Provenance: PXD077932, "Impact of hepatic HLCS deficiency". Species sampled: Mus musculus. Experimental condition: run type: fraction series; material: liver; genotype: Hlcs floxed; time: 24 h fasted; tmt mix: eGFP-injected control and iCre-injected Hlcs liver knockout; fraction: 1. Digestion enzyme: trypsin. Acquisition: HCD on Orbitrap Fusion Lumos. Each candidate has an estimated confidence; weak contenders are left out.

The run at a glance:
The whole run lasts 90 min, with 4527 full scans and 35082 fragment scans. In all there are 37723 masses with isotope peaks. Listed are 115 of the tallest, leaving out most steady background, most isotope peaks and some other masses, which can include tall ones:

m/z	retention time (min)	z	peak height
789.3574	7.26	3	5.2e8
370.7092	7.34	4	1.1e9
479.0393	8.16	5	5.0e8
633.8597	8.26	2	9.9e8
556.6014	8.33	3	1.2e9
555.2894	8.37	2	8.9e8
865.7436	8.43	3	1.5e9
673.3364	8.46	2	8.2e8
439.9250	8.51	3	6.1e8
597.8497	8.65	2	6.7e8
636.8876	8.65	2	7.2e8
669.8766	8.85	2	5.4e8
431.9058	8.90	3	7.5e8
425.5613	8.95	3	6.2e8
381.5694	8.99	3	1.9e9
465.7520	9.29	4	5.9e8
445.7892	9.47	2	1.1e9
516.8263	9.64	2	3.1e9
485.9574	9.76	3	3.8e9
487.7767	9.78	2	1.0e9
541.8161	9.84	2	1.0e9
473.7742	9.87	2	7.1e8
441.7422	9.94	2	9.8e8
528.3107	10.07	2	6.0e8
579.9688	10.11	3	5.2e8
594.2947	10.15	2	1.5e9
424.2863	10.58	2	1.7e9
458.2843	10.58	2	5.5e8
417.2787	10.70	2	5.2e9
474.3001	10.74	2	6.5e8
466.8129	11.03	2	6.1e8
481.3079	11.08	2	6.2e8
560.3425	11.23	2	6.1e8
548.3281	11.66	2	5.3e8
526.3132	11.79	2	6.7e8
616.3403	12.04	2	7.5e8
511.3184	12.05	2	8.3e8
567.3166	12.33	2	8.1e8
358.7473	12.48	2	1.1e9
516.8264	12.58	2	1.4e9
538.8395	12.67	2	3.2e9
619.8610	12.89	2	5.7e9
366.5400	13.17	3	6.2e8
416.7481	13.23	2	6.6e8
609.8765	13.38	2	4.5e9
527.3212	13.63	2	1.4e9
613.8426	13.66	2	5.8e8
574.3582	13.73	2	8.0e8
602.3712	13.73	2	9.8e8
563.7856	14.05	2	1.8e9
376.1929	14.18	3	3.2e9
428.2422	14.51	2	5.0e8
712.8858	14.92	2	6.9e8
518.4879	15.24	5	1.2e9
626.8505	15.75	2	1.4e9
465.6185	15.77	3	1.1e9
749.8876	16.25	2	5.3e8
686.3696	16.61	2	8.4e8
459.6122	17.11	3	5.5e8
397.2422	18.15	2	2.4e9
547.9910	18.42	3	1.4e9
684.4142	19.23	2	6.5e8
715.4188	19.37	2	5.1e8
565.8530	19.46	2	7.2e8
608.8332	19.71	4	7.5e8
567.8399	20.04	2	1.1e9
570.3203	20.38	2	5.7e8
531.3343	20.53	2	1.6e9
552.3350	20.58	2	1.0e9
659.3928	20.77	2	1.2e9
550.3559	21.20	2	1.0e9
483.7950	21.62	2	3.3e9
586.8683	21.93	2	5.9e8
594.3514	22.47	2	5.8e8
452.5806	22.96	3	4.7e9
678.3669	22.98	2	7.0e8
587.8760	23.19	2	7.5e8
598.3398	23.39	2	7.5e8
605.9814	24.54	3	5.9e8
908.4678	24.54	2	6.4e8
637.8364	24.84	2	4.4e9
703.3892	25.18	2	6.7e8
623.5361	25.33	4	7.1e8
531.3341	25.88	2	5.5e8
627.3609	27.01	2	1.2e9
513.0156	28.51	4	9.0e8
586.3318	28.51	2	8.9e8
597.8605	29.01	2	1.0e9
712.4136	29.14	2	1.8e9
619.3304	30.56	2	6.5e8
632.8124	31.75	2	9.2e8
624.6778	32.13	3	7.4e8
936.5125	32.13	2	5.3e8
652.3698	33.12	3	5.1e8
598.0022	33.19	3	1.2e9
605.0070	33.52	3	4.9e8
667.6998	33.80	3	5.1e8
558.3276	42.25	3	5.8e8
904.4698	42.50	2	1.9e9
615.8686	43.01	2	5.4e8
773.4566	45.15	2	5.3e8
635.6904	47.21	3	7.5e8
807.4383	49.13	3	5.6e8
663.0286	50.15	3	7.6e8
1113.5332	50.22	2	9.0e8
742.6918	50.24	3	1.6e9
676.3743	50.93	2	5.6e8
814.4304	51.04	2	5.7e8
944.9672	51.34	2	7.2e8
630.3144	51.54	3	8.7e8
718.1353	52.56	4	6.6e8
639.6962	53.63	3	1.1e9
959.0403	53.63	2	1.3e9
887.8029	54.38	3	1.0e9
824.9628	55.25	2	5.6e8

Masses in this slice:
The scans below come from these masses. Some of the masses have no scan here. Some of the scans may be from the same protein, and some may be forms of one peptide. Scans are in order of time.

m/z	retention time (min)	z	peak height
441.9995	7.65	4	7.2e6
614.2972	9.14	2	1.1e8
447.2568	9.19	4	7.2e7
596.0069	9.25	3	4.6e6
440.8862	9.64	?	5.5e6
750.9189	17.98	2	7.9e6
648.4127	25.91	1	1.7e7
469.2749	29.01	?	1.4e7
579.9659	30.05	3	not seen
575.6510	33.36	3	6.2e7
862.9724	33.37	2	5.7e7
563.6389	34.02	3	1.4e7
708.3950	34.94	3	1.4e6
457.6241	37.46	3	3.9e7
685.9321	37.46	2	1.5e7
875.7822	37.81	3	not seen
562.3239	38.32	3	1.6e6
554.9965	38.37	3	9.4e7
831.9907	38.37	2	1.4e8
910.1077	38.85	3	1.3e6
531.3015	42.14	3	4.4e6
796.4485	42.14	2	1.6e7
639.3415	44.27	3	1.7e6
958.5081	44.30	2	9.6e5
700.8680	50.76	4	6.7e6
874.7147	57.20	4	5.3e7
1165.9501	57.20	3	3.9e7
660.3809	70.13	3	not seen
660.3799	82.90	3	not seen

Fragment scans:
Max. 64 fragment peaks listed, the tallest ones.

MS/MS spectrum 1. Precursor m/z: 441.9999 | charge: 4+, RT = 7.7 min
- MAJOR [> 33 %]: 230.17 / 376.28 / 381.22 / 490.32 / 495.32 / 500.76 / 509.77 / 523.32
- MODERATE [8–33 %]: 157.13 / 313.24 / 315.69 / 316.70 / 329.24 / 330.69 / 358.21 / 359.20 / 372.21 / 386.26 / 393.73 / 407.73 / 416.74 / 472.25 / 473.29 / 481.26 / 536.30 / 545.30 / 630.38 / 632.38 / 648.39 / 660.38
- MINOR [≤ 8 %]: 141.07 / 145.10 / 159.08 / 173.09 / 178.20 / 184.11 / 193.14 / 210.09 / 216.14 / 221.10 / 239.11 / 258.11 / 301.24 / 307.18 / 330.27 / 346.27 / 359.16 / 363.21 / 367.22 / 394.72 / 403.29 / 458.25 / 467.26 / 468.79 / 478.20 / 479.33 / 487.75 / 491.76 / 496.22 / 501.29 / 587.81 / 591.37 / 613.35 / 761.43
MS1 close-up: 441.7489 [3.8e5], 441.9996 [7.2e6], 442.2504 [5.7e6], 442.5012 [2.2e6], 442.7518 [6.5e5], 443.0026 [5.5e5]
ID: (+229.16)-VGHHTAEGVGTNK(+229.16) (very strong, 99%)
Protein: Double-stranded RNA-binding protein Staufen homolog 1 (Stau1, Q9Z108)
Fragment annotation: 376.28 y1; 490.32 y2; 591.37 y3; 648.39 y4; 467.26 y7^2; 329.24 b1; 386.26 b2; 523.32 b3; 660.38 b4; 330.69 b4^2; 761.43 b5; 381.22 b5^2; 416.74 b6^2; 481.26 b7^2; 509.77 b8^2; 587.81 b10^2; 473.29 y2-17; 630.38 y4-18; 315.69 y4-18^2; 458.25 y7-18^2; 372.21 b5-18^2; 407.73 b6-18^2; 472.25 b7-18^2; 500.76 b8-18^2; 301.24 a1; 495.32 a3; 632.38 a4; 141.07 internal GT-18; 145.10 internal TA-28; 159.08 internal GT; 173.09 internal TA; 221.10 internal HT-18; 239.11 internal HT; 258.11 internal AEG; 359.16 internal TAEG; 230.17 cleaved tag

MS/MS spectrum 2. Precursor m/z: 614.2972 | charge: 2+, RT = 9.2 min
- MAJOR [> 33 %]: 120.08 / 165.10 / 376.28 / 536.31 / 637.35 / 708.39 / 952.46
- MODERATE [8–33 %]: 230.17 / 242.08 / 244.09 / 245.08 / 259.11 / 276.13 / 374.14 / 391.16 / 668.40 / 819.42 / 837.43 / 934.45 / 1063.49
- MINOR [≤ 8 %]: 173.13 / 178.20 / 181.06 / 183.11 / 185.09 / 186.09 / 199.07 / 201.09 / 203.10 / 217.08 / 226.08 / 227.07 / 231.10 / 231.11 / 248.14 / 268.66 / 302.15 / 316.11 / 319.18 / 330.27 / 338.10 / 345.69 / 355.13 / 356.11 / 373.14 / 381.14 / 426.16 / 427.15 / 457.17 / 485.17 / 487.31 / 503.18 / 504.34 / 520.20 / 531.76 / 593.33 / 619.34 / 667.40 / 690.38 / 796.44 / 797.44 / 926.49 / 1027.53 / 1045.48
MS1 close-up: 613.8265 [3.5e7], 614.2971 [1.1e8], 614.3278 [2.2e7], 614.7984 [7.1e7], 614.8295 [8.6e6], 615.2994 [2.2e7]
ID: FQDEATC(+57.02)K(+229.16) (very strong, 99%)
Protein: Epidermal growth factor receptor (Egfr, Q01279)
Fragment annotation: 376.28 y1; 536.31 y2; 637.35 y3; 708.39 y4; 837.43 y5; 952.46 y6; 276.13 b2; 391.16 b3; 520.20 b4; 619.34 y3-18; 690.38 y4-18; 345.69 y4-18^2; 819.42 y5-18; 934.45 y6-18; 1063.49 y7-17; 531.76 y7-18^2; 259.11 b2-17; 374.14 b3-17; 503.18 b4-17; 248.14 a2; 201.09 internal EA; 217.08 internal DE-28; 227.07 internal DE-18; 244.09 internal QD; 245.08 internal DE; 316.11 internal DEA; 355.13 internal QDE-18; 373.14 internal QDE; 120.08 imm F; 230.17 cleaved tag

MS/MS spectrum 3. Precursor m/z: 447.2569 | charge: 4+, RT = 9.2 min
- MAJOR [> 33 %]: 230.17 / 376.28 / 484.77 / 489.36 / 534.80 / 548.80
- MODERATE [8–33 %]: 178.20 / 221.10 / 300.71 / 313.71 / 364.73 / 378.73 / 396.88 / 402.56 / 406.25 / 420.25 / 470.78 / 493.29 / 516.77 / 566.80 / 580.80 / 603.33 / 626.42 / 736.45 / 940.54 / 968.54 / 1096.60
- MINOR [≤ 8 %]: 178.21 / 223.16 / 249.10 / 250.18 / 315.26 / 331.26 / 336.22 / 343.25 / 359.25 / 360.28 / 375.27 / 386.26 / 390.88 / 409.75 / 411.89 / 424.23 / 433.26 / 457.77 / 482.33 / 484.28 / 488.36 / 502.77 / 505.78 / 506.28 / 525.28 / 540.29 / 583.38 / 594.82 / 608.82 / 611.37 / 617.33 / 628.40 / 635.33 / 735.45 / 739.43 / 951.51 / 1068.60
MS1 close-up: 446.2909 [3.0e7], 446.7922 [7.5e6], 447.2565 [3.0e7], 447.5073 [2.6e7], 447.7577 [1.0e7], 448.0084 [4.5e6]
ID: (+229.16)-LREQM(+15.99)EQHLK(+229.16) (very strong, 99%)
Protein: Medium-chain acyl-CoA ligase ACSF2, mitochondrial (Acsf2, Q8VCW8)
Fragment annotation: 376.28 y1; 489.36 y2; 626.42 y3; 313.71 y3^2; 343.25 b1; 250.18 b2^2; 628.40 b3; 378.73 b4^2; 516.77 b6^2; 580.80 b7^2; 359.25 y1-17; 433.26 y5-18^2; 635.33 y8-18^2; 482.33 b2-17; 611.37 b3-17; 739.43 b4-17; 968.54 b6-64; 1096.60 b7-64; 315.26 a1; 230.17 cleaved tag

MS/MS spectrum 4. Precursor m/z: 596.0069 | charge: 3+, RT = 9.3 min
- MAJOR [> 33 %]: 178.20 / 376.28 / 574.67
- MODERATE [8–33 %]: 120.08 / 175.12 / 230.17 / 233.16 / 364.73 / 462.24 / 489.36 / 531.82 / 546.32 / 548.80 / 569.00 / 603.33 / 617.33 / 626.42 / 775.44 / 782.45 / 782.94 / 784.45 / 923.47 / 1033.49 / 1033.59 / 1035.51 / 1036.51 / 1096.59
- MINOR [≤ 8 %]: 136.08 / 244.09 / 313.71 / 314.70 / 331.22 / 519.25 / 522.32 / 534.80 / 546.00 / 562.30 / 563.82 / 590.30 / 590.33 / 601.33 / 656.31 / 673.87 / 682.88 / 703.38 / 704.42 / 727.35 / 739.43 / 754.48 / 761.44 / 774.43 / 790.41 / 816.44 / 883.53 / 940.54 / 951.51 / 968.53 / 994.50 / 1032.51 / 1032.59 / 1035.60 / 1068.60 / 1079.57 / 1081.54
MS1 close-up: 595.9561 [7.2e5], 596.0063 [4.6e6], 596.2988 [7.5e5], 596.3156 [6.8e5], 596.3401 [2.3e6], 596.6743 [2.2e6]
The same neutral mass as scan 3, at another charge and at about the same time. The peaks in common include that scan's y1, y2, y3 and y3^2.
ID: (+229.16)-LREQM(+15.99)EQHLK(+229.16) (very strong, 99%)
Protein: Medium-chain acyl-CoA ligase ACSF2, mitochondrial (Acsf2, Q8VCW8)
Fragment annotation: 376.28 y1; 489.36 y2; 626.42 y3; 313.71 y3^2; 754.48 y4; 883.53 y5; 314.70 b3^2; 739.43 b4-17; 968.53 b6-64; 1096.59 b7-64; 574.67 precursor-64^3; 590.33 precursor-17^3; 230.17 cleaved tag
Probably co-isolated: (+229.16)-GSSELSPER, charge 2, m/z 595.81; its peaks: 175.12 y1; 590.30 b4; 601.33 y5; 703.38 b5; 790.41 b6

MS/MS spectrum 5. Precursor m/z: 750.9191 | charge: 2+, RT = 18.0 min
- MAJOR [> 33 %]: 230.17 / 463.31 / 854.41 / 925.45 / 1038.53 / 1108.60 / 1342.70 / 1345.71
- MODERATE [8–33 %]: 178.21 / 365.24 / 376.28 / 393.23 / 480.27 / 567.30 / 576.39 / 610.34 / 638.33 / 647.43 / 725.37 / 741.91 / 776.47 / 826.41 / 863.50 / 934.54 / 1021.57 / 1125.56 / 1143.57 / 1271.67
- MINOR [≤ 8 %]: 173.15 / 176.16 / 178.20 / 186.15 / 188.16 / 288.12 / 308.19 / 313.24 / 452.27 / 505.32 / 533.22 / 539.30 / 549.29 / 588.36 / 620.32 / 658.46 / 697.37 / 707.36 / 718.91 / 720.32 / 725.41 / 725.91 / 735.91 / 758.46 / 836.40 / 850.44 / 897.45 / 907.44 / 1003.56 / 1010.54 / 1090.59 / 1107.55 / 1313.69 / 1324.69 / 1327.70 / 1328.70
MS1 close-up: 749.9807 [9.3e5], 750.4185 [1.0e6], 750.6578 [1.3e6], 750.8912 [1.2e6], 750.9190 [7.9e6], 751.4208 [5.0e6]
ID: (+229.16)-YSSASEAISK(+229.16) (very strong, 99%)
Protein: Carbonic anhydrase 1 (Ca1, P13634)
Fragment annotation: 376.28 y1; 463.31 y2; 576.39 y3; 647.43 y4; 776.47 y5; 863.50 y6; 934.54 y7; 1021.57 y8; 1108.60 y9; 393.23 b1; 480.27 b2; 567.30 b3; 638.33 b4; 725.37 b5; 854.41 b6; 925.45 b7; 1038.53 b8; 1125.56 b9; 758.46 y5-18; 1003.56 y8-18; 1090.59 y9-18; 549.29 b3-18; 620.32 b4-18; 707.36 b5-18; 836.40 b6-18; 907.44 b7-18; 1107.55 b9-18; 365.24 a1; 452.27 a2; 539.30 a3; 610.34 a4; 697.37 a5; 826.41 a6; 897.45 a7; 1010.54 a8; 741.91 precursor-18^2; 288.12 internal ASE; 230.17 cleaved tag

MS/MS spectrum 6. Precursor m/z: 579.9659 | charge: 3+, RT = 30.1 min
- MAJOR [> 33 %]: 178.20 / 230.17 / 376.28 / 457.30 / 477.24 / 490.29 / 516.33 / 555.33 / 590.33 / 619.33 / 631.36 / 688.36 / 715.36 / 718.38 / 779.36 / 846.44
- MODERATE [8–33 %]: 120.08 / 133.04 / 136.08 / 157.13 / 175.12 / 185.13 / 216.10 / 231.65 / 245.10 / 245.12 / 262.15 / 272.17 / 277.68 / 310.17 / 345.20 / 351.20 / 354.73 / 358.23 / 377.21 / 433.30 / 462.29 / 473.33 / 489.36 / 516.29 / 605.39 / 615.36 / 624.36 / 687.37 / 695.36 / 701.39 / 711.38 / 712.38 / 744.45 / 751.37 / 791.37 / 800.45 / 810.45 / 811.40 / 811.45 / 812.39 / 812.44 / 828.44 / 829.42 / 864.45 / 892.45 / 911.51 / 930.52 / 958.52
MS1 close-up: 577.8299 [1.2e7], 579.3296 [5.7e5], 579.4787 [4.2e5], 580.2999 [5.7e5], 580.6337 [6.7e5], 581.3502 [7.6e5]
ID: (+229.16)-M(+15.99)IEC(+57.02)IQQLSQSR (very strong, 99%)
Protein: Deoxynucleoside triphosphate triphosphohydrolase SAMHD1 (Samhd1, Q60710)
Fragment annotation: 175.12 y1; 262.15 y2; 477.24 y4; 590.33 y5; 718.38 y6; 846.44 y7; 377.21 b1; 490.29 b2; 619.33 b3; 779.36 b4; 892.45 b5; 245.12 y2-17; 829.42 y7-17; 555.33 b3-64; 715.36 b4-64; 462.29 a2; 751.37 a4; 864.45 a5; 133.04 imm C(cam); 230.17 cleaved tag

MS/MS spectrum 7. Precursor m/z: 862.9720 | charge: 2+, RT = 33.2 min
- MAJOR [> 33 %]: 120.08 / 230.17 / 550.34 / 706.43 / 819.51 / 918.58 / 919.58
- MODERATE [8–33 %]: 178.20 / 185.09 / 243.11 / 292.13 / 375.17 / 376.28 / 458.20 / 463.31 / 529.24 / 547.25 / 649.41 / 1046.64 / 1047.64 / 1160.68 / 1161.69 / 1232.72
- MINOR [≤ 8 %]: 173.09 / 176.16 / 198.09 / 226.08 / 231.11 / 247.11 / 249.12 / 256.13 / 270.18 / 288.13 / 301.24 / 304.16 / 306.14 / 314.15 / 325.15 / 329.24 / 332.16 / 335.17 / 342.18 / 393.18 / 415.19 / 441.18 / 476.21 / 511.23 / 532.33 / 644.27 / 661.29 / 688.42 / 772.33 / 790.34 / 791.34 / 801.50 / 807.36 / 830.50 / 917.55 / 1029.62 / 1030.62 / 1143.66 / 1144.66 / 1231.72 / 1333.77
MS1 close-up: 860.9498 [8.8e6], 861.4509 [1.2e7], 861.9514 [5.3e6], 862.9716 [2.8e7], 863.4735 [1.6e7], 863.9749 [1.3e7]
ID: SGFTTANQVLGVSSK(+229.16) (very strong, 99%)
Protein: Microsomal triglyceride transfer protein large subunit (Mttp, O08601)
Fragment annotation: 376.28 y1; 463.31 y2; 550.34 y3; 649.41 y4; 706.43 y5; 819.51 y6; 918.58 y7; 1046.64 y8; 1160.68 y9; 1231.72 y10; 292.13 b3; 393.18 b4; 807.36 b8; 532.33 y3-18; 688.42 y5-18; 801.50 y6-18; 1029.62 y8-17; 1143.66 y9-17; 375.17 b4-18; 476.21 b5-18; 547.25 b6-18; 661.29 b7-18; 790.34 b8-17; 173.09 internal TA; 231.11 internal FT-18; 243.11 internal NQ; 249.12 internal FT; 270.18 internal VLG; 288.13 internal GFT-18; 306.14 internal GFT; 314.15 internal ANQ; 342.18 internal NQV; 415.19 internal TANQ; 120.08 imm F; 230.17 cleaved tag; 919.58 y7 iso1; 1030.62 y8-17 iso1; 1047.64 y8 iso1

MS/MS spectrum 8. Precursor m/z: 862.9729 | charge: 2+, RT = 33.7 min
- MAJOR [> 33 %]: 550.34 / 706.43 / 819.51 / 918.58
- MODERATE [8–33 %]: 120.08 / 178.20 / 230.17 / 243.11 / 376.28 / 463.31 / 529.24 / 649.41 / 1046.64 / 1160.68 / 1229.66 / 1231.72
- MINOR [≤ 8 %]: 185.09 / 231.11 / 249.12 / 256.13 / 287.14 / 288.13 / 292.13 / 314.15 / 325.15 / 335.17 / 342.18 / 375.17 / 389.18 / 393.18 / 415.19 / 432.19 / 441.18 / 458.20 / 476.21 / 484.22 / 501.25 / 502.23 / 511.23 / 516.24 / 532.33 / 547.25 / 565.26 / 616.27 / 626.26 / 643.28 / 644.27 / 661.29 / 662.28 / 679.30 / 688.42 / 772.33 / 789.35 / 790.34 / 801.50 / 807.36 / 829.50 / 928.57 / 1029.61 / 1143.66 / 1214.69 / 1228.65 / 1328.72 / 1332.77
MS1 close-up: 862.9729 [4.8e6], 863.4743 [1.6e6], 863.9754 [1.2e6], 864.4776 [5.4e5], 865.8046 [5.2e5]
Same precursor as scan 7. The peaks in common include scan 7's y3, y4, y5, y6, y7, y8, y9 and y10.
ID: SGFTTANQVLGVSSK(+229.16) (very strong, 99%)
Protein: Microsomal triglyceride transfer protein large subunit (Mttp, O08601)
Fragment annotation: 376.28 y1; 463.31 y2; 550.34 y3; 649.41 y4; 706.43 y5; 819.51 y6; 918.58 y7; 1046.64 y8; 1160.68 y9; 1231.72 y10; 1332.77 y11; 292.13 b3; 393.18 b4; 565.26 b6; 679.30 b7; 807.36 b8; 532.33 y3-18; 688.42 y5-18; 801.50 y6-18; 1029.61 y8-17; 1143.66 y9-17; 1214.69 y10-17; 375.17 b4-18; 476.21 b5-18; 547.25 b6-18; 661.29 b7-18; 662.28 b7-17; 789.35 b8-18; 790.34 b8-17; 231.11 internal FT-18; 243.11 internal NQ; 249.12 internal FT; 287.14 internal TAN; 314.15 internal ANQ; 342.18 internal NQV; 415.19 internal TANQ; 120.08 imm F; 230.17 cleaved tag

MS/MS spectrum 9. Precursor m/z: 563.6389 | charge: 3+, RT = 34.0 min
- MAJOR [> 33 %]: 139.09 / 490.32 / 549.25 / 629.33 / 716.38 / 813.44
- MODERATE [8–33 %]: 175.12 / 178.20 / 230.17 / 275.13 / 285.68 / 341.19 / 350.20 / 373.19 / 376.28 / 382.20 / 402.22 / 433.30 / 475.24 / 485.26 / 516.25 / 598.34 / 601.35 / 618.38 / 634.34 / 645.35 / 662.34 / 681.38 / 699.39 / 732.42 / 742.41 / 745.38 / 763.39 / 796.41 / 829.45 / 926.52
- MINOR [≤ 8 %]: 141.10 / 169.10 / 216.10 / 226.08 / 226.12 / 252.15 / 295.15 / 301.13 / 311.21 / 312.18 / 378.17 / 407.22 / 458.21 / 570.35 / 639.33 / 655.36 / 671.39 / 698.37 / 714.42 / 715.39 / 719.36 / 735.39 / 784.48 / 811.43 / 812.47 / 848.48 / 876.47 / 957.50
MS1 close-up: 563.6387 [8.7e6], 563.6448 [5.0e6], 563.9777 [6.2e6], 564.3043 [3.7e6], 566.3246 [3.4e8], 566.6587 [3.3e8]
ID: (+229.16)-GDM(+15.99)ITLPAGIYHR (very strong, 99%)
Protein: Acireductone dioxygenase (Adi1, Q99JT9)
Fragment annotation: 175.12 y1; 312.18 y2; 475.24 y3; 645.35 y5; 716.38 y6; 813.44 y7; 407.22 y7^2; 926.52 y8; 402.22 b2; 549.25 b3; 662.34 b4; 763.39 b5; 876.47 b6; 295.15 y2-17; 458.21 y3-17; 796.41 y7-17; 485.26 b3-64; 598.34 b4-64; 699.39 b5-64; 745.38 b5-18; 812.47 b6-64; 634.34 a4; 735.39 a5; 848.48 a6; 141.10 internal PA-28; 169.10 internal PA; 226.12 internal PAG; 301.13 internal YH; 639.33 internal PAGIYH; 230.17 cleaved tag

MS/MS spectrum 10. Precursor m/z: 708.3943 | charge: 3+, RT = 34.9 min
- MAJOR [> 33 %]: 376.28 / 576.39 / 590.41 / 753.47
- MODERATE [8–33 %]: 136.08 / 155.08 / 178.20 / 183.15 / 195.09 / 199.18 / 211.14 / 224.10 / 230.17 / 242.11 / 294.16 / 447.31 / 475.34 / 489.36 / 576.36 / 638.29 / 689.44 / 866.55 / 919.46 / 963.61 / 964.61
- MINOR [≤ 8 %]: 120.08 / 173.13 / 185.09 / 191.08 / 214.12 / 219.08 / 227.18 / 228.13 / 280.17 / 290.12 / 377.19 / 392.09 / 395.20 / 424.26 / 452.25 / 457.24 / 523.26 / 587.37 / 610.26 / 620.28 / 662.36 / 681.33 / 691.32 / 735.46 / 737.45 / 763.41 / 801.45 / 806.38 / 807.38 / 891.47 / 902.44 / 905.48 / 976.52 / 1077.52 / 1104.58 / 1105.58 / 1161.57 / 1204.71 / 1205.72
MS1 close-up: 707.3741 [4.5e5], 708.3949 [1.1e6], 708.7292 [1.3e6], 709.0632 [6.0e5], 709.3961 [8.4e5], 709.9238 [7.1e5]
ID: GHVTQDAPIPGSPLYTIK(+229.16) (very strong, 99%)
Protein: 116 kDa U5 small nuclear ribonucleoprotein component (Eftud2, O08810)
Fragment annotation: 376.28 y1; 489.36 y2; 590.41 y3; 753.47 y4; 866.55 y5; 963.61 y6; 1204.71 y9; 195.09 b2; 294.16 b3; 395.20 b4; 523.26 b5; 638.29 b6; 806.38 b8; 919.46 b9; 735.46 y4-18; 377.19 b4-18; 620.28 b6-18; 691.32 b7-18; 902.44 b9-17; 891.47 a9; 155.08 internal PG; 183.15 internal PI-28; 185.09 internal SP; 211.14 internal PI; 224.10 internal PGS-18; 242.11 internal PGS; 452.25 internal PIPGS; 136.08 imm Y; 230.17 cleaved tag; 964.61 y6 iso1; 1205.72 y9 iso1

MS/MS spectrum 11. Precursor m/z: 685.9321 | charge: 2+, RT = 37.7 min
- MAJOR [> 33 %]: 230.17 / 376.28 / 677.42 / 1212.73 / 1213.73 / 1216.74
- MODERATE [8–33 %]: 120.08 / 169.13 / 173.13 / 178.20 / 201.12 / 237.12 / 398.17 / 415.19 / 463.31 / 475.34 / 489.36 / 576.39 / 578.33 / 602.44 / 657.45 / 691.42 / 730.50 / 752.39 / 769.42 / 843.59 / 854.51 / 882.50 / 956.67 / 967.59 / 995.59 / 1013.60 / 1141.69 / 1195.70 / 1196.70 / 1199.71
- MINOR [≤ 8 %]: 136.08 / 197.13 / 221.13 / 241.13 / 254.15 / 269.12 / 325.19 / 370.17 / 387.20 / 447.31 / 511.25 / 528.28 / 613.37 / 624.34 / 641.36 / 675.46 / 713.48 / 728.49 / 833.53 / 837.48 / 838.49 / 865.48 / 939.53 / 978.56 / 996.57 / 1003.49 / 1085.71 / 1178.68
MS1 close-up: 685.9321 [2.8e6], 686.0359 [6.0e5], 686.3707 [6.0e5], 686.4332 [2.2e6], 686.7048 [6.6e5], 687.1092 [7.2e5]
ID: REEILQILK(+229.16) (very strong, 99%)
Protein: Microsomal triglyceride transfer protein large subunit (Mttp, O08601)
Fragment annotation: 376.28 y1; 489.36 y2; 602.44 y3; 730.50 y4; 843.59 y5; 956.67 y6; 1085.71 y7; 415.19 b3; 528.28 b4; 641.36 b5; 769.42 b6; 882.50 b7; 995.59 b8; 713.48 y4-17; 269.12 b2-17; 398.17 b3-17; 511.25 b4-17; 624.34 b5-17; 752.39 b6-17; 865.48 b7-17; 978.56 b8-17; 387.20 a3; 613.37 a5; 854.51 a7; 967.59 a8; 677.42 precursor-17^2; 230.17 cleaved tag

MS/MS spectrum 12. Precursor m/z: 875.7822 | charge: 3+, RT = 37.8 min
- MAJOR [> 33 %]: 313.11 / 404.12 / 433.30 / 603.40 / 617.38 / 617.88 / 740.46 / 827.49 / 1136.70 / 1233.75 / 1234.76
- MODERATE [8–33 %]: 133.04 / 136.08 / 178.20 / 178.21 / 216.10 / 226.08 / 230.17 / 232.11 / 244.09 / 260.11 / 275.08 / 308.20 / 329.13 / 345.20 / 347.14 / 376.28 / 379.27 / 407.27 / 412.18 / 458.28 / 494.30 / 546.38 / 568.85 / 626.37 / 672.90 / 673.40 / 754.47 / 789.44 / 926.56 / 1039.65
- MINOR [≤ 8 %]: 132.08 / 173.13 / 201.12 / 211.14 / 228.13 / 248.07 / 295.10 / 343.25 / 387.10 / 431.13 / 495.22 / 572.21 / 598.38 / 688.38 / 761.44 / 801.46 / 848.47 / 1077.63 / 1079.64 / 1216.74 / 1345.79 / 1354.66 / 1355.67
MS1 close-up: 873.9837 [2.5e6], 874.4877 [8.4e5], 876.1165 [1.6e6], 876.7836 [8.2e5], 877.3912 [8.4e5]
ID: NEC(+57.02)VSLINC(+57.02)SSQPPLVSHGIGK(+229.16) (very strong, 99%)
Protein: Double-stranded RNA-binding protein Staufen homolog 1 (Stau1, Q9Z108)
Fragment annotation: 376.28 y1; 433.30 y2; 546.38 y3; 603.40 y4; 740.46 y5; 827.49 y6; 926.56 y7; 1039.65 y8; 1136.70 y9; 568.85 y9^2; 1233.75 y10; 617.38 y10^2; 244.09 b2; 404.12 b3; 672.90 y11-17^2; 226.08 b2-18; 387.10 b3-17; 572.21 b5-18; 216.10 a2; 173.13 internal SL-28; 201.12 internal SL; 211.14 internal PL; 228.13 internal IN; 232.11 internal C(+57.02)V-28; 248.07 internal C(+57.02)S; 260.11 internal C(+57.02)V; 275.08 internal NC(+57.02); 308.20 internal PPL; 329.13 internal C(+57.02)VS-18; 347.14 internal C(+57.02)VS; 407.27 internal PPLV; 494.30 internal PPLVS; 133.04 imm C(cam); 230.17 cleaved tag; 617.88 y10^2 iso1; 673.40 y11-17^2 iso1; 1234.76 y10 iso1

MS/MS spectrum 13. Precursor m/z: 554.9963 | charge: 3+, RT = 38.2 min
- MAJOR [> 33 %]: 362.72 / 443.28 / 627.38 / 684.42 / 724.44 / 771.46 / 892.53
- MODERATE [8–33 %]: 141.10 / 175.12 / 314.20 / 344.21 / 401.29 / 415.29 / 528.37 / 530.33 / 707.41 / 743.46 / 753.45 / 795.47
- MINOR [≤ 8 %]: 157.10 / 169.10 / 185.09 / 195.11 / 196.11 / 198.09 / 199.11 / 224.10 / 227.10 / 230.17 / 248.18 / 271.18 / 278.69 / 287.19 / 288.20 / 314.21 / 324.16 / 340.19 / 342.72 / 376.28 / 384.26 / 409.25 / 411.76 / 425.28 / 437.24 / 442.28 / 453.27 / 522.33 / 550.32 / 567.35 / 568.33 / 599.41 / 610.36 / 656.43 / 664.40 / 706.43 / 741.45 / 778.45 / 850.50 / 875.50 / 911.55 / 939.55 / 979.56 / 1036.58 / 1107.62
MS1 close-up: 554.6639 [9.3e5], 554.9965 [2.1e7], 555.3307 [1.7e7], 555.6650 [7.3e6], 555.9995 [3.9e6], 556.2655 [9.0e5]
ID: (+229.16)-GGVIAGSPAPPELIR (very strong, 99%)
Protein: Medium-chain acyl-CoA ligase ACSF2, mitochondrial (Acsf2, Q8VCW8)
Fragment annotation: 175.12 y1; 288.20 y2; 401.29 y3; 530.33 y4; 627.38 y5; 314.20 y5^2; 724.44 y6; 362.72 y6^2; 795.47 y7; 892.53 y8; 979.56 y9; 1107.62 y11; 287.19 b1; 344.21 b2; 443.28 b3; 684.42 b6; 771.46 b7; 939.55 b9; 271.18 y2-17; 384.26 y3-17; 610.36 y5-17; 706.43 y6-18; 707.41 y6-17; 778.45 y7-17; 875.50 y8-17; 753.45 b7-18; 850.50 b8-18; 415.29 a3; 656.43 a6; 743.46 a7; 911.55 a9; 141.10 internal PA-28; 157.10 internal GV; 169.10 internal PA; 185.09 internal SP; 195.11 internal PP; 199.11 internal PE-28; 227.10 internal PE; 324.16 internal PPE; 340.19 internal PEL; 437.24 internal PPEL; 453.27 internal PELI; 550.32 internal PPELI; 230.17 cleaved tag

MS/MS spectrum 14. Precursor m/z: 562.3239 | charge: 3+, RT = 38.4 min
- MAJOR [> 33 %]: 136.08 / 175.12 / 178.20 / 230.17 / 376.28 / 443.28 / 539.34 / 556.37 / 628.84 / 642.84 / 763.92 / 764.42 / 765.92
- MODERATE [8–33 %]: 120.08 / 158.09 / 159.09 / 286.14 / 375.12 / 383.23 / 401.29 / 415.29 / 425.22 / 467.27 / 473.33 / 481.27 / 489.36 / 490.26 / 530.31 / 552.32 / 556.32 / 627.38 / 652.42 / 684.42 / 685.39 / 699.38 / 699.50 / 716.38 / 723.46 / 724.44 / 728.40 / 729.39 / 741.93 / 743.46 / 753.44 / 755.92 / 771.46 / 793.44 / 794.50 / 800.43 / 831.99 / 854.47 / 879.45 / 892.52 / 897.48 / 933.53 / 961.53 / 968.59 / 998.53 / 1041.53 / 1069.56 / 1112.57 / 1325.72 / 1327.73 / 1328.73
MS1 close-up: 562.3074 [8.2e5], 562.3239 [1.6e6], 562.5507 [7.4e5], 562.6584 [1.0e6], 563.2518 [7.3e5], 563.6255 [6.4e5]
ID: not identified

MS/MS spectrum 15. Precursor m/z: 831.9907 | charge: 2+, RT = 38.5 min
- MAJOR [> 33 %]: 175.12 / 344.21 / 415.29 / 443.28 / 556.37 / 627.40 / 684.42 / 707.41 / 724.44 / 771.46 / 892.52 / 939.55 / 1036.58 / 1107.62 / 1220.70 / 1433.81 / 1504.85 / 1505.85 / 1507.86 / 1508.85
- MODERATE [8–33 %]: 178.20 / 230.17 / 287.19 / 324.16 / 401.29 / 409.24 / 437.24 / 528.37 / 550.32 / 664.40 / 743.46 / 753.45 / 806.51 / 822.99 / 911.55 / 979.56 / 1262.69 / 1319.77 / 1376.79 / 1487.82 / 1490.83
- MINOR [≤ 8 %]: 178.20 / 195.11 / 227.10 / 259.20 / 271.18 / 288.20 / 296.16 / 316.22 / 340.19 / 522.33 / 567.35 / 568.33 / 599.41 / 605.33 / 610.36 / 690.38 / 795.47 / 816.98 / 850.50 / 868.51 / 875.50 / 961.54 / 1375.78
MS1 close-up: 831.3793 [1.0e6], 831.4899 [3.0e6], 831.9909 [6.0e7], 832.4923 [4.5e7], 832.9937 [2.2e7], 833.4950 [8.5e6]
The same neutral mass as scan 13, at another charge and at about the same time. Shared peaks include scan 13's y1, y2, y3, y6, y7, y8, y9 and y11.
ID: (+229.16)-GGVIAGSPAPPELIR (very strong, 99%)
Protein: Medium-chain acyl-CoA ligase ACSF2, mitochondrial (Acsf2, Q8VCW8)
Fragment annotation: 175.12 y1; 288.20 y2; 401.29 y3; 724.44 y6; 795.47 y7; 892.52 y8; 979.56 y9; 1107.62 y11; 1220.70 y12; 1319.77 y13; 1376.79 y14; 287.19 b1; 344.21 b2; 443.28 b3; 556.37 b4; 627.40 b5; 684.42 b6; 771.46 b7; 868.51 b8; 939.55 b9; 1262.69 b12; 1375.78 b13; 271.18 y2-17; 610.36 y5-17; 707.41 y6-17; 875.50 y8-17; 961.54 y9-18; 753.45 b7-18; 850.50 b8-18; 259.20 a1; 316.22 a2; 415.29 a3; 528.37 a4; 599.41 a5; 743.46 a7; 911.55 a9; 822.99 precursor-18^2; 195.11 internal PP; 227.10 internal PE; 324.16 internal PPE; 340.19 internal PEL; 437.24 internal PPEL; 550.32 internal PPELI; 605.33 internal PAPPEL; 230.17 cleaved tag

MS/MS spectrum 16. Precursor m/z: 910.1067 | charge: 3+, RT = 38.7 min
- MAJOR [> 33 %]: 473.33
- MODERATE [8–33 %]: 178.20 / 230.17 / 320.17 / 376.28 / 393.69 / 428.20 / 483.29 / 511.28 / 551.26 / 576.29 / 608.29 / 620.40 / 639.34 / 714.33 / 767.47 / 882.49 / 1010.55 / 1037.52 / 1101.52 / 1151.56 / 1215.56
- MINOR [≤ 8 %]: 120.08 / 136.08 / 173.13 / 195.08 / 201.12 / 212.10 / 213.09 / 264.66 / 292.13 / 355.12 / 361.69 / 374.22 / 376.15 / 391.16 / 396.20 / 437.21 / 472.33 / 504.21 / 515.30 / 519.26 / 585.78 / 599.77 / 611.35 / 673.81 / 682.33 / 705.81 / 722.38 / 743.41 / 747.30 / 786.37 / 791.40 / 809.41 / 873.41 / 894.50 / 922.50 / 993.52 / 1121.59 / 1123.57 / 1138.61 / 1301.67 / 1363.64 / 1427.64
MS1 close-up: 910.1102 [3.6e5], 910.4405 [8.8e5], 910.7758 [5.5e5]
ID: (+229.16)-GSHQM(+15.99)SLDNPDYQQDFFPK(+229.16) (very strong, 99%)
Protein: Epidermal growth factor receptor (Egfr, Q01279)
Fragment annotation: 376.28 y1; 473.33 y2; 620.40 y3; 767.47 y4; 882.49 y5; 1010.55 y6; 1138.61 y7; 1301.67 y8; 374.22 b2; 511.28 b3; 639.34 b4; 320.17 b4^2; 786.37 b5; 393.69 b5^2; 873.41 b6; 437.21 b6^2; 1101.52 b8; 551.26 b8^2; 1215.56 b9; 608.29 b9^2; 1427.64 b11; 714.33 b11^2; 993.52 y6-17; 1121.59 y7-17; 722.38 b5-64; 809.41 b6-64; 428.20 b6-18^2; 922.50 b7-64; 1037.52 b8-64; 1151.56 b9-64; 599.77 b9-17^2; 1363.64 b11-64; 705.81 b11-17^2; 483.29 a3; 611.35 a4; 173.13 internal SL-28; 201.12 internal SL; 212.10 internal NP; 213.09 internal PD; 292.13 internal YQ; 376.15 internal PDY; 391.16 internal QDF; 504.21 internal PDYQ; 747.30 internal PDYQQD; 120.08 imm F; 136.08 imm Y; 230.17 cleaved tag

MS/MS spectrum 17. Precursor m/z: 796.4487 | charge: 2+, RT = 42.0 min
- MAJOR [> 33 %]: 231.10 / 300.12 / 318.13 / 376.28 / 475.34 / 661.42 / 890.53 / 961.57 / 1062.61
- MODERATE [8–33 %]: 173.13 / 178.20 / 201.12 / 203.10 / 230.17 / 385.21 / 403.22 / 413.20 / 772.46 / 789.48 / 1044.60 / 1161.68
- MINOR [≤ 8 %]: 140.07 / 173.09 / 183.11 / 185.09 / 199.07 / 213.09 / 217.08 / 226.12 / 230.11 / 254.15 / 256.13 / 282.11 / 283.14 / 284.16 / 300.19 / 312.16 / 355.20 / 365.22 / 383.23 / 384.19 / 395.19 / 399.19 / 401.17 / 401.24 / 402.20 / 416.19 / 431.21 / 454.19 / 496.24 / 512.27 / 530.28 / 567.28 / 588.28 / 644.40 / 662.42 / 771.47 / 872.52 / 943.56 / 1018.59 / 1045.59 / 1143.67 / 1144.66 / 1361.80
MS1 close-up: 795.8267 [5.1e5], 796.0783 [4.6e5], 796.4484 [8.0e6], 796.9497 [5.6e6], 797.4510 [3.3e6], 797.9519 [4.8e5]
ID: TESIVTATQWVK(+229.16) (very strong, 99%)
Protein: Retinol dehydrogenase 16 (Rdh16, O54909)
Fragment annotation: 376.28 y1; 475.34 y2; 661.42 y3; 789.48 y4; 890.53 y5; 961.57 y6; 1062.61 y7; 1161.68 y8; 1361.80 y10; 231.10 b2; 318.13 b3; 431.21 b4; 530.28 b5; 644.40 y3-17; 771.47 y4-18; 772.46 y4-17; 872.52 y5-18; 943.56 y6-18; 1044.60 y7-18; 1045.59 y7-17; 1143.67 y8-18; 1144.66 y8-17; 213.09 b2-18; 300.12 b3-18; 413.20 b4-18; 512.27 b5-18; 203.10 a2; 403.22 a4; 173.09 internal TA; 173.13 internal SI-28; 183.11 internal SI-18; 199.07 internal ES-18; 201.12 internal SI; 217.08 internal ES; 230.11 internal TQ; 300.19 internal SIV; 401.24 internal SIVT; 402.20 internal TATQ; 416.19 internal TQW; 230.17 cleaved tag

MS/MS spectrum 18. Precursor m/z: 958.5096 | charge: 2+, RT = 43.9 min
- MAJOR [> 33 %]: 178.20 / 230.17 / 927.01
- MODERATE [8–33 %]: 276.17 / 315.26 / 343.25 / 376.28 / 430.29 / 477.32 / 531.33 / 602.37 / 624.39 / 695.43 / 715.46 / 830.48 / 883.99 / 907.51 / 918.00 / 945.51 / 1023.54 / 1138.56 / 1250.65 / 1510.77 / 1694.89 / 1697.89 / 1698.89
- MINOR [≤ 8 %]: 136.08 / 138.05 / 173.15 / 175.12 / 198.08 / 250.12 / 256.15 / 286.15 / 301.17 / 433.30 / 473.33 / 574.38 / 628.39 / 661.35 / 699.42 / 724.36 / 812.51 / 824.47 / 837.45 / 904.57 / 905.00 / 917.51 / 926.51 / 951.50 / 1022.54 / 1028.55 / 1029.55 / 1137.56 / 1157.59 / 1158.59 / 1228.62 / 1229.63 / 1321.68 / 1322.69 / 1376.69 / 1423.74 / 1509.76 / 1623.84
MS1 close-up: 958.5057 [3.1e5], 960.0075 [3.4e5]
ID: (+229.16)-ISTAIDDM(+15.99)EAFTK(+229.16) (very strong, 99%)
Protein: Deoxynucleoside triphosphate triphosphohydrolase SAMHD1 (Samhd1, Q60710)
Fragment annotation: 376.28 y1; 477.32 y2; 624.39 y3; 695.43 y4; 824.47 y5; 343.25 b1; 430.29 b2; 531.33 b3; 602.37 b4; 715.46 b5; 830.48 b6; 945.51 b7; 907.51 y6-64; 1022.54 y7-64; 1137.56 y8-64; 1250.65 y9-64; 1321.68 y10-64; 1509.76 y12-64; 1028.55 b8-64; 1157.59 b9-64; 1228.62 b10-64; 315.26 a1; 574.38 a4; 917.51 a7; 926.51 precursor-64^2; 230.17 cleaved tag; 1158.59 b9-64 iso1; 1229.63 b10-64 iso1

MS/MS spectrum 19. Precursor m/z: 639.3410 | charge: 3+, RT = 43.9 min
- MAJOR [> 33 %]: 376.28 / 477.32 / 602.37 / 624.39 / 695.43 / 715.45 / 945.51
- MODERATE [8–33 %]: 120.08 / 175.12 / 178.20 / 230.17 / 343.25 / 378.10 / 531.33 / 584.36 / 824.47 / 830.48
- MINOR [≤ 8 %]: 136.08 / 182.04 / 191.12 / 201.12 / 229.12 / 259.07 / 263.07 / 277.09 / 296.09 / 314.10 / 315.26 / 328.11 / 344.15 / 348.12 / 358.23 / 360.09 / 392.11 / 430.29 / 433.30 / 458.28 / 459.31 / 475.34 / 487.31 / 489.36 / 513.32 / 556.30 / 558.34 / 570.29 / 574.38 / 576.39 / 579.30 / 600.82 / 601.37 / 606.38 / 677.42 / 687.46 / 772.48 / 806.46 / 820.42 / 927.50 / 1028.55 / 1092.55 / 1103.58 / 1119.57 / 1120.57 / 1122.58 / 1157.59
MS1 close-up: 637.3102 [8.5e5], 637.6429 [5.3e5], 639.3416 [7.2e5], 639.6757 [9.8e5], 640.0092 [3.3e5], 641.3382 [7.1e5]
The same neutral mass as scan 18, in a different charge state and at about the same time. Shared peaks include that scan's b5, b6, b7, y1, y2, y3, y4 and y5.
ID: (+229.16)-ISTAIDDM(+15.99)EAFTK(+229.16) (very strong, 99%)
Protein: Deoxynucleoside triphosphate triphosphohydrolase SAMHD1 (Samhd1, Q60710)
Fragment annotation: 376.28 y1; 477.32 y2; 624.39 y3; 695.43 y4; 824.47 y5; 343.25 b1; 430.29 b2; 531.33 b3; 602.37 b4; 715.45 b5; 830.48 b6; 945.51 b7; 1092.55 b8; 459.31 y2-18; 606.38 y3-18; 677.42 y4-18; 806.46 y5-18; 513.32 b3-18; 584.36 b4-18; 927.50 b7-18; 1028.55 b8-64; 1157.59 b9-64; 315.26 a1; 574.38 a4; 687.46 a5; 201.12 internal ID-28; 229.12 internal ID; 259.07 internal M(+15.99)E-18; 263.07 internal DM(+15.99); 277.09 internal M(+15.99)E; 344.15 internal IDD; 348.12 internal M(+15.99)EA; 378.10 internal DDM(+15.99); 392.11 internal DM(+15.99)E; 120.08 imm F; 230.17 cleaved tag

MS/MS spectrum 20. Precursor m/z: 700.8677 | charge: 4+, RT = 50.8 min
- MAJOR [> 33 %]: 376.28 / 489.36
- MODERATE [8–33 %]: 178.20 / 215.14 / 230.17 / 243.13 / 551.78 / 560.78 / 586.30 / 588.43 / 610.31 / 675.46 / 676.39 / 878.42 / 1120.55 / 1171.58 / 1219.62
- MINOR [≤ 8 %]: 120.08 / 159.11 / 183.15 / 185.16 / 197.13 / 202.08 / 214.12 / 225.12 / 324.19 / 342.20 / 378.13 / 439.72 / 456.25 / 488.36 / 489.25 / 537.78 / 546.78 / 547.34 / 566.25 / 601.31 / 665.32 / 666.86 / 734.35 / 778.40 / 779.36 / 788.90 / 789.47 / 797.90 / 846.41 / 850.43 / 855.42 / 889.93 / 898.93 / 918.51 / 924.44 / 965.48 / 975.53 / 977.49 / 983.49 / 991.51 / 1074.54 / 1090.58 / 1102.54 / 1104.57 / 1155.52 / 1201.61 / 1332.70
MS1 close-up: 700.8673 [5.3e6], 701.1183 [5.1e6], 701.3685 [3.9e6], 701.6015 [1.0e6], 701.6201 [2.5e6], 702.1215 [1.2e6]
ID: EIVNVGHSFHVIFDDSSNQSVLK(+229.16) (very strong, 99%)
Protein: Carbonic anhydrase 1 (Ca1, P13634)
Fragment annotation: 376.28 y1; 489.36 y2; 588.43 y3; 675.46 y4; 243.13 b2; 342.20 b3; 456.25 b4; 983.49 b9; 1120.55 b10; 560.78 b10^2; 1219.62 b11; 610.31 b11^2; 1332.70 b12; 666.86 b12^2; 797.90 b14^2; 855.42 b15^2; 898.93 b16^2; 225.12 b2-18; 324.19 b3-18; 965.48 b9-18; 1102.54 b10-18; 551.78 b10-18^2; 1201.61 b11-18; 601.31 b11-18^2; 788.90 b14-18^2; 846.41 b15-18^2; 889.93 b16-18^2; 215.14 a2; 202.08 internal SN; 214.12 internal VN; 378.13 internal FDD; 120.08 imm F; 230.17 cleaved tag

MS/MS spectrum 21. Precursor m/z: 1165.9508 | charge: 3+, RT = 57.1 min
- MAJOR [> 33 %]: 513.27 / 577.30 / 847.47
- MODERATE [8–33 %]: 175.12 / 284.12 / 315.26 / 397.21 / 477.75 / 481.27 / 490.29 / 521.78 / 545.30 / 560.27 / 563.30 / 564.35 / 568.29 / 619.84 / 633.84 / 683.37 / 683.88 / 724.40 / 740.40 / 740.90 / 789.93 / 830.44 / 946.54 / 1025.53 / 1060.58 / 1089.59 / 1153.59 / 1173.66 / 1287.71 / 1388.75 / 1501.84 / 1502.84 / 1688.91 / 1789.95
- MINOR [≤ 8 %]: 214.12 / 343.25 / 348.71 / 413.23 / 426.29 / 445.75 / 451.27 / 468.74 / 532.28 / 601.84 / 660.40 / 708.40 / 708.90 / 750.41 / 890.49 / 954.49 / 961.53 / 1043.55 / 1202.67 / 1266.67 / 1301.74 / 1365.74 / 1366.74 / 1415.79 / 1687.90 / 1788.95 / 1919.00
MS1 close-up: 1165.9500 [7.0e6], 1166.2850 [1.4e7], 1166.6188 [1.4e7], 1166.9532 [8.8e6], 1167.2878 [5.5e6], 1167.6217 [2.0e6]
ID: (+229.16)-IM(+15.99)PHTEAQIVNVETGELTNLNVPGELYIR (very strong, 99%)
Protein: Medium-chain acyl-CoA ligase ACSF2, mitochondrial (Acsf2, Q8VCW8)
Fragment annotation: 175.12 y1; 451.27 y3; 564.35 y4; 750.41 y6; 847.47 y7; 946.54 y8; 1060.58 y9; 1173.66 y10; 1287.71 y11; 1388.75 y12; 1501.84 y13; 1687.90 y15; 1788.95 y16; 343.25 b1; 490.29 b2; 724.40 b4; 413.23 b5^2; 954.49 b6; 477.75 b6^2; 1025.53 b7; 513.27 b7^2; 1153.59 b8; 577.30 b8^2; 1266.67 b9; 633.84 b9^2; 1365.74 b10; 683.37 b10^2; 740.40 b11^2; 789.93 b12^2; 830.44 y7-17; 1043.55 y9-17; 426.29 b2-64; 660.40 b4-64; 890.49 b6-64; 468.74 b6-18^2; 961.53 b7-64; 1089.59 b8-64; 568.29 b8-18^2; 1202.67 b9-64; 1301.74 b10-64; 1415.79 b11-64; 315.26 a1; 214.12 internal VN; 284.12 internal PGE; 397.21 internal PGEL; 560.27 internal PGELY; 683.88 b10^2 iso1; 740.90 b11^2 iso1; 1366.74 b10 iso1; 1502.84 y13 iso1; 1688.91 y15 iso1; 1789.95 y16 iso1

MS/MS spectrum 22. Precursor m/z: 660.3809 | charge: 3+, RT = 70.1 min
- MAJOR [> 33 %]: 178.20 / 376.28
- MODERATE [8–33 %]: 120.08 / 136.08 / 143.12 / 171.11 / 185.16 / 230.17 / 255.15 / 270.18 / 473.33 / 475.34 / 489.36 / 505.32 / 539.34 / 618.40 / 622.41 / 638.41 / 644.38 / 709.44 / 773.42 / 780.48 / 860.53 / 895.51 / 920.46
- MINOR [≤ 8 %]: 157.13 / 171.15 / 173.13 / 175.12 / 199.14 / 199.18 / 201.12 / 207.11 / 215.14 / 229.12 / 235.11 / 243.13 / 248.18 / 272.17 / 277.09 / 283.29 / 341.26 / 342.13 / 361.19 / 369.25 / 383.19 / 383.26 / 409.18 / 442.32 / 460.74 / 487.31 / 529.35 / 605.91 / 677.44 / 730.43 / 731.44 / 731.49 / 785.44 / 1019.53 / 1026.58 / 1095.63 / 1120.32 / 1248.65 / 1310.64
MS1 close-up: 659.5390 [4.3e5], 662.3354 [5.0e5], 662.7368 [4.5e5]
ID: VAVVITSDVTVDASFVK(+229.16) (very strong, 99%)
Protein: Microsomal triglyceride transfer protein large subunit (Mttp, O08601)
Fragment annotation: 376.28 y1; 475.34 y2; 622.41 y3; 709.44 y4; 780.48 y5; 895.51 y6; 1095.63 y8; 171.11 b2; 270.18 b3; 369.25 b4; 785.44 b8; 143.12 a2; 341.26 a4; 383.26 internal AVVI; 120.08 imm F; 230.17 cleaved tag

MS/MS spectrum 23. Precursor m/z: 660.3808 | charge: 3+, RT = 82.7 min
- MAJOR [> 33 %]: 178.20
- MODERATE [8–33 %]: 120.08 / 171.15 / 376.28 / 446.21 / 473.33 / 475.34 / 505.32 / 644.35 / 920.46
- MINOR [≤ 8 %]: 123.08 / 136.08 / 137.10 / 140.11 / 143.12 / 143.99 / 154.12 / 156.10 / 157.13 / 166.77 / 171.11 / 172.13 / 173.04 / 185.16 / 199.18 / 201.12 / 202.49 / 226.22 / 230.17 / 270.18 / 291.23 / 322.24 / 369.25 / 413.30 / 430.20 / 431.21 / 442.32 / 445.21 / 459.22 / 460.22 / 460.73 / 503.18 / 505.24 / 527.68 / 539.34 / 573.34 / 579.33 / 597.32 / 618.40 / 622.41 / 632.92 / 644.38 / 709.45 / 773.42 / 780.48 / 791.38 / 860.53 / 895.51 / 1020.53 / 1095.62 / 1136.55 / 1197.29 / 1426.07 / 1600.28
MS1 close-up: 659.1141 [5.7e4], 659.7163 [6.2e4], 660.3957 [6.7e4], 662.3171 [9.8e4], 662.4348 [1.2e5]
The same precursor as scan 22, but 13 min later. The peaks in common include that scan's b4, y1, y2, y3, y4, y5, y6 and y8.
ID: VAVVITSDVTVDASFVK(+229.16) (very strong, 99%)
Protein: Microsomal triglyceride transfer protein large subunit (Mttp, O08601)
Fragment annotation: 376.28 y1; 475.34 y2; 622.41 y3; 709.45 y4; 780.48 y5; 895.51 y6; 1095.62 y8; 171.11 b2; 270.18 b3; 369.25 b4; 143.12 a2; 120.08 imm F; 230.17 cleaved tag

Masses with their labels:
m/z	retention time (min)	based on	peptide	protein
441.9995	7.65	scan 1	(+229.16)-VGHHTAEGVGTNK(+229.16)	Stau1
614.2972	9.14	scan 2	FQDEATC(+57.02)K(+229.16)	Egfr
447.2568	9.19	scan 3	(+229.16)-LREQM(+15.99)EQHLK(+229.16)	Acsf2
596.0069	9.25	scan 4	(+229.16)-LREQM(+15.99)EQHLK(+229.16)	Acsf2
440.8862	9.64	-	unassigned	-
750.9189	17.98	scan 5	(+229.16)-YSSASEAISK(+229.16)	Ca1
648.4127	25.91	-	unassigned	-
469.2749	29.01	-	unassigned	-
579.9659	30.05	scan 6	(+229.16)-M(+15.99)IEC(+57.02)IQQLSQSR	Samhd1
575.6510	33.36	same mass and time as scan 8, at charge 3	SGFTTANQVLGVSSK(+229.16)	Mttp
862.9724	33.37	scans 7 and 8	SGFTTANQVLGVSSK(+229.16)	Mttp
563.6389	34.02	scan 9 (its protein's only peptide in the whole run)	(+229.16)-GDM(+15.99)ITLPAGIYHR	Adi1 (rests on one peptide)
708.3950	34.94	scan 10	GHVTQDAPIPGSPLYTIK(+229.16)	Eftud2
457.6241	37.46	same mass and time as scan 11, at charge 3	REEILQILK(+229.16)	Mttp
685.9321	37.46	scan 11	REEILQILK(+229.16)	Mttp
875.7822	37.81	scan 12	NEC(+57.02)VSLINC(+57.02)SSQPPLVSHGIGK(+229.16)	Stau1
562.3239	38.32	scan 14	unassigned	-
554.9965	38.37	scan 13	(+229.16)-GGVIAGSPAPPELIR	Acsf2
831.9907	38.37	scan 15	(+229.16)-GGVIAGSPAPPELIR	Acsf2
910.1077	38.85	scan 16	(+229.16)-GSHQM(+15.99)SLDNPDYQQDFFPK(+229.16)	Egfr
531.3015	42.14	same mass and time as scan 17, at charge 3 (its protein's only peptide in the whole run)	TESIVTATQWVK(+229.16)	Rdh16 (rests on one peptide)
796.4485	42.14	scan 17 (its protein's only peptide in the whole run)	TESIVTATQWVK(+229.16)	Rdh16 (rests on one peptide)
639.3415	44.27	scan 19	(+229.16)-ISTAIDDM(+15.99)EAFTK(+229.16)	Samhd1
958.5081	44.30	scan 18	(+229.16)-ISTAIDDM(+15.99)EAFTK(+229.16)	Samhd1
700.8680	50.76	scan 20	EIVNVGHSFHVIFDDSSNQSVLK(+229.16)	Ca1
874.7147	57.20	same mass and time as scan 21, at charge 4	(+229.16)-IM(+15.99)PHTEAQIVNVETGELTNLNVPGELYIR	Acsf2
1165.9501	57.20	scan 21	(+229.16)-IM(+15.99)PHTEAQIVNVETGELTNLNVPGELYIR	Acsf2
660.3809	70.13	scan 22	VAVVITSDVTVDASFVK(+229.16)	Mttp
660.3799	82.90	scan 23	VAVVITSDVTVDASFVK(+229.16)	Mttp

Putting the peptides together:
- Scans 1 and 12: 2 peptides of Double-stranded RNA-binding protein Staufen homolog 1 (Stau1, Q9Z108). These scans cover residues 235-247 and 425-446 of its 487 residues.
- Scans 2 and 16: 2 peptides of Epidermal growth factor receptor (Egfr, Q01279). These scans cover residues 254-261 and 1161-1179 of its 1210 residues.
- Scans 3, 4, 13, 15 and 21: 3 peptides of Medium-chain acyl-CoA ligase ACSF2, mitochondrial (Acsf2, Q8VCW8). These scans cover residues 379-393, 436-464 and 605-614 of its 615 residues.
- Scans 5 and 20: 2 peptides of Carbonic anhydrase 1 (Ca1, P13634). These scans cover residues 59-81 and 129-138 of its 261 residues.
- Scans 6, 18 and 19: 2 peptides of Deoxynucleoside triphosphate triphosphohydrolase SAMHD1 (Samhd1, Q60710). These scans cover residues 132-143 and 452-464 of its 658 residues.
- Scans 7, 8, 11, 22 and 23: 3 peptides of Microsomal triglyceride transfer protein large subunit (Mttp, O08601). These scans cover residues 199-213, 341-349 and 781-797 of its 894 residues.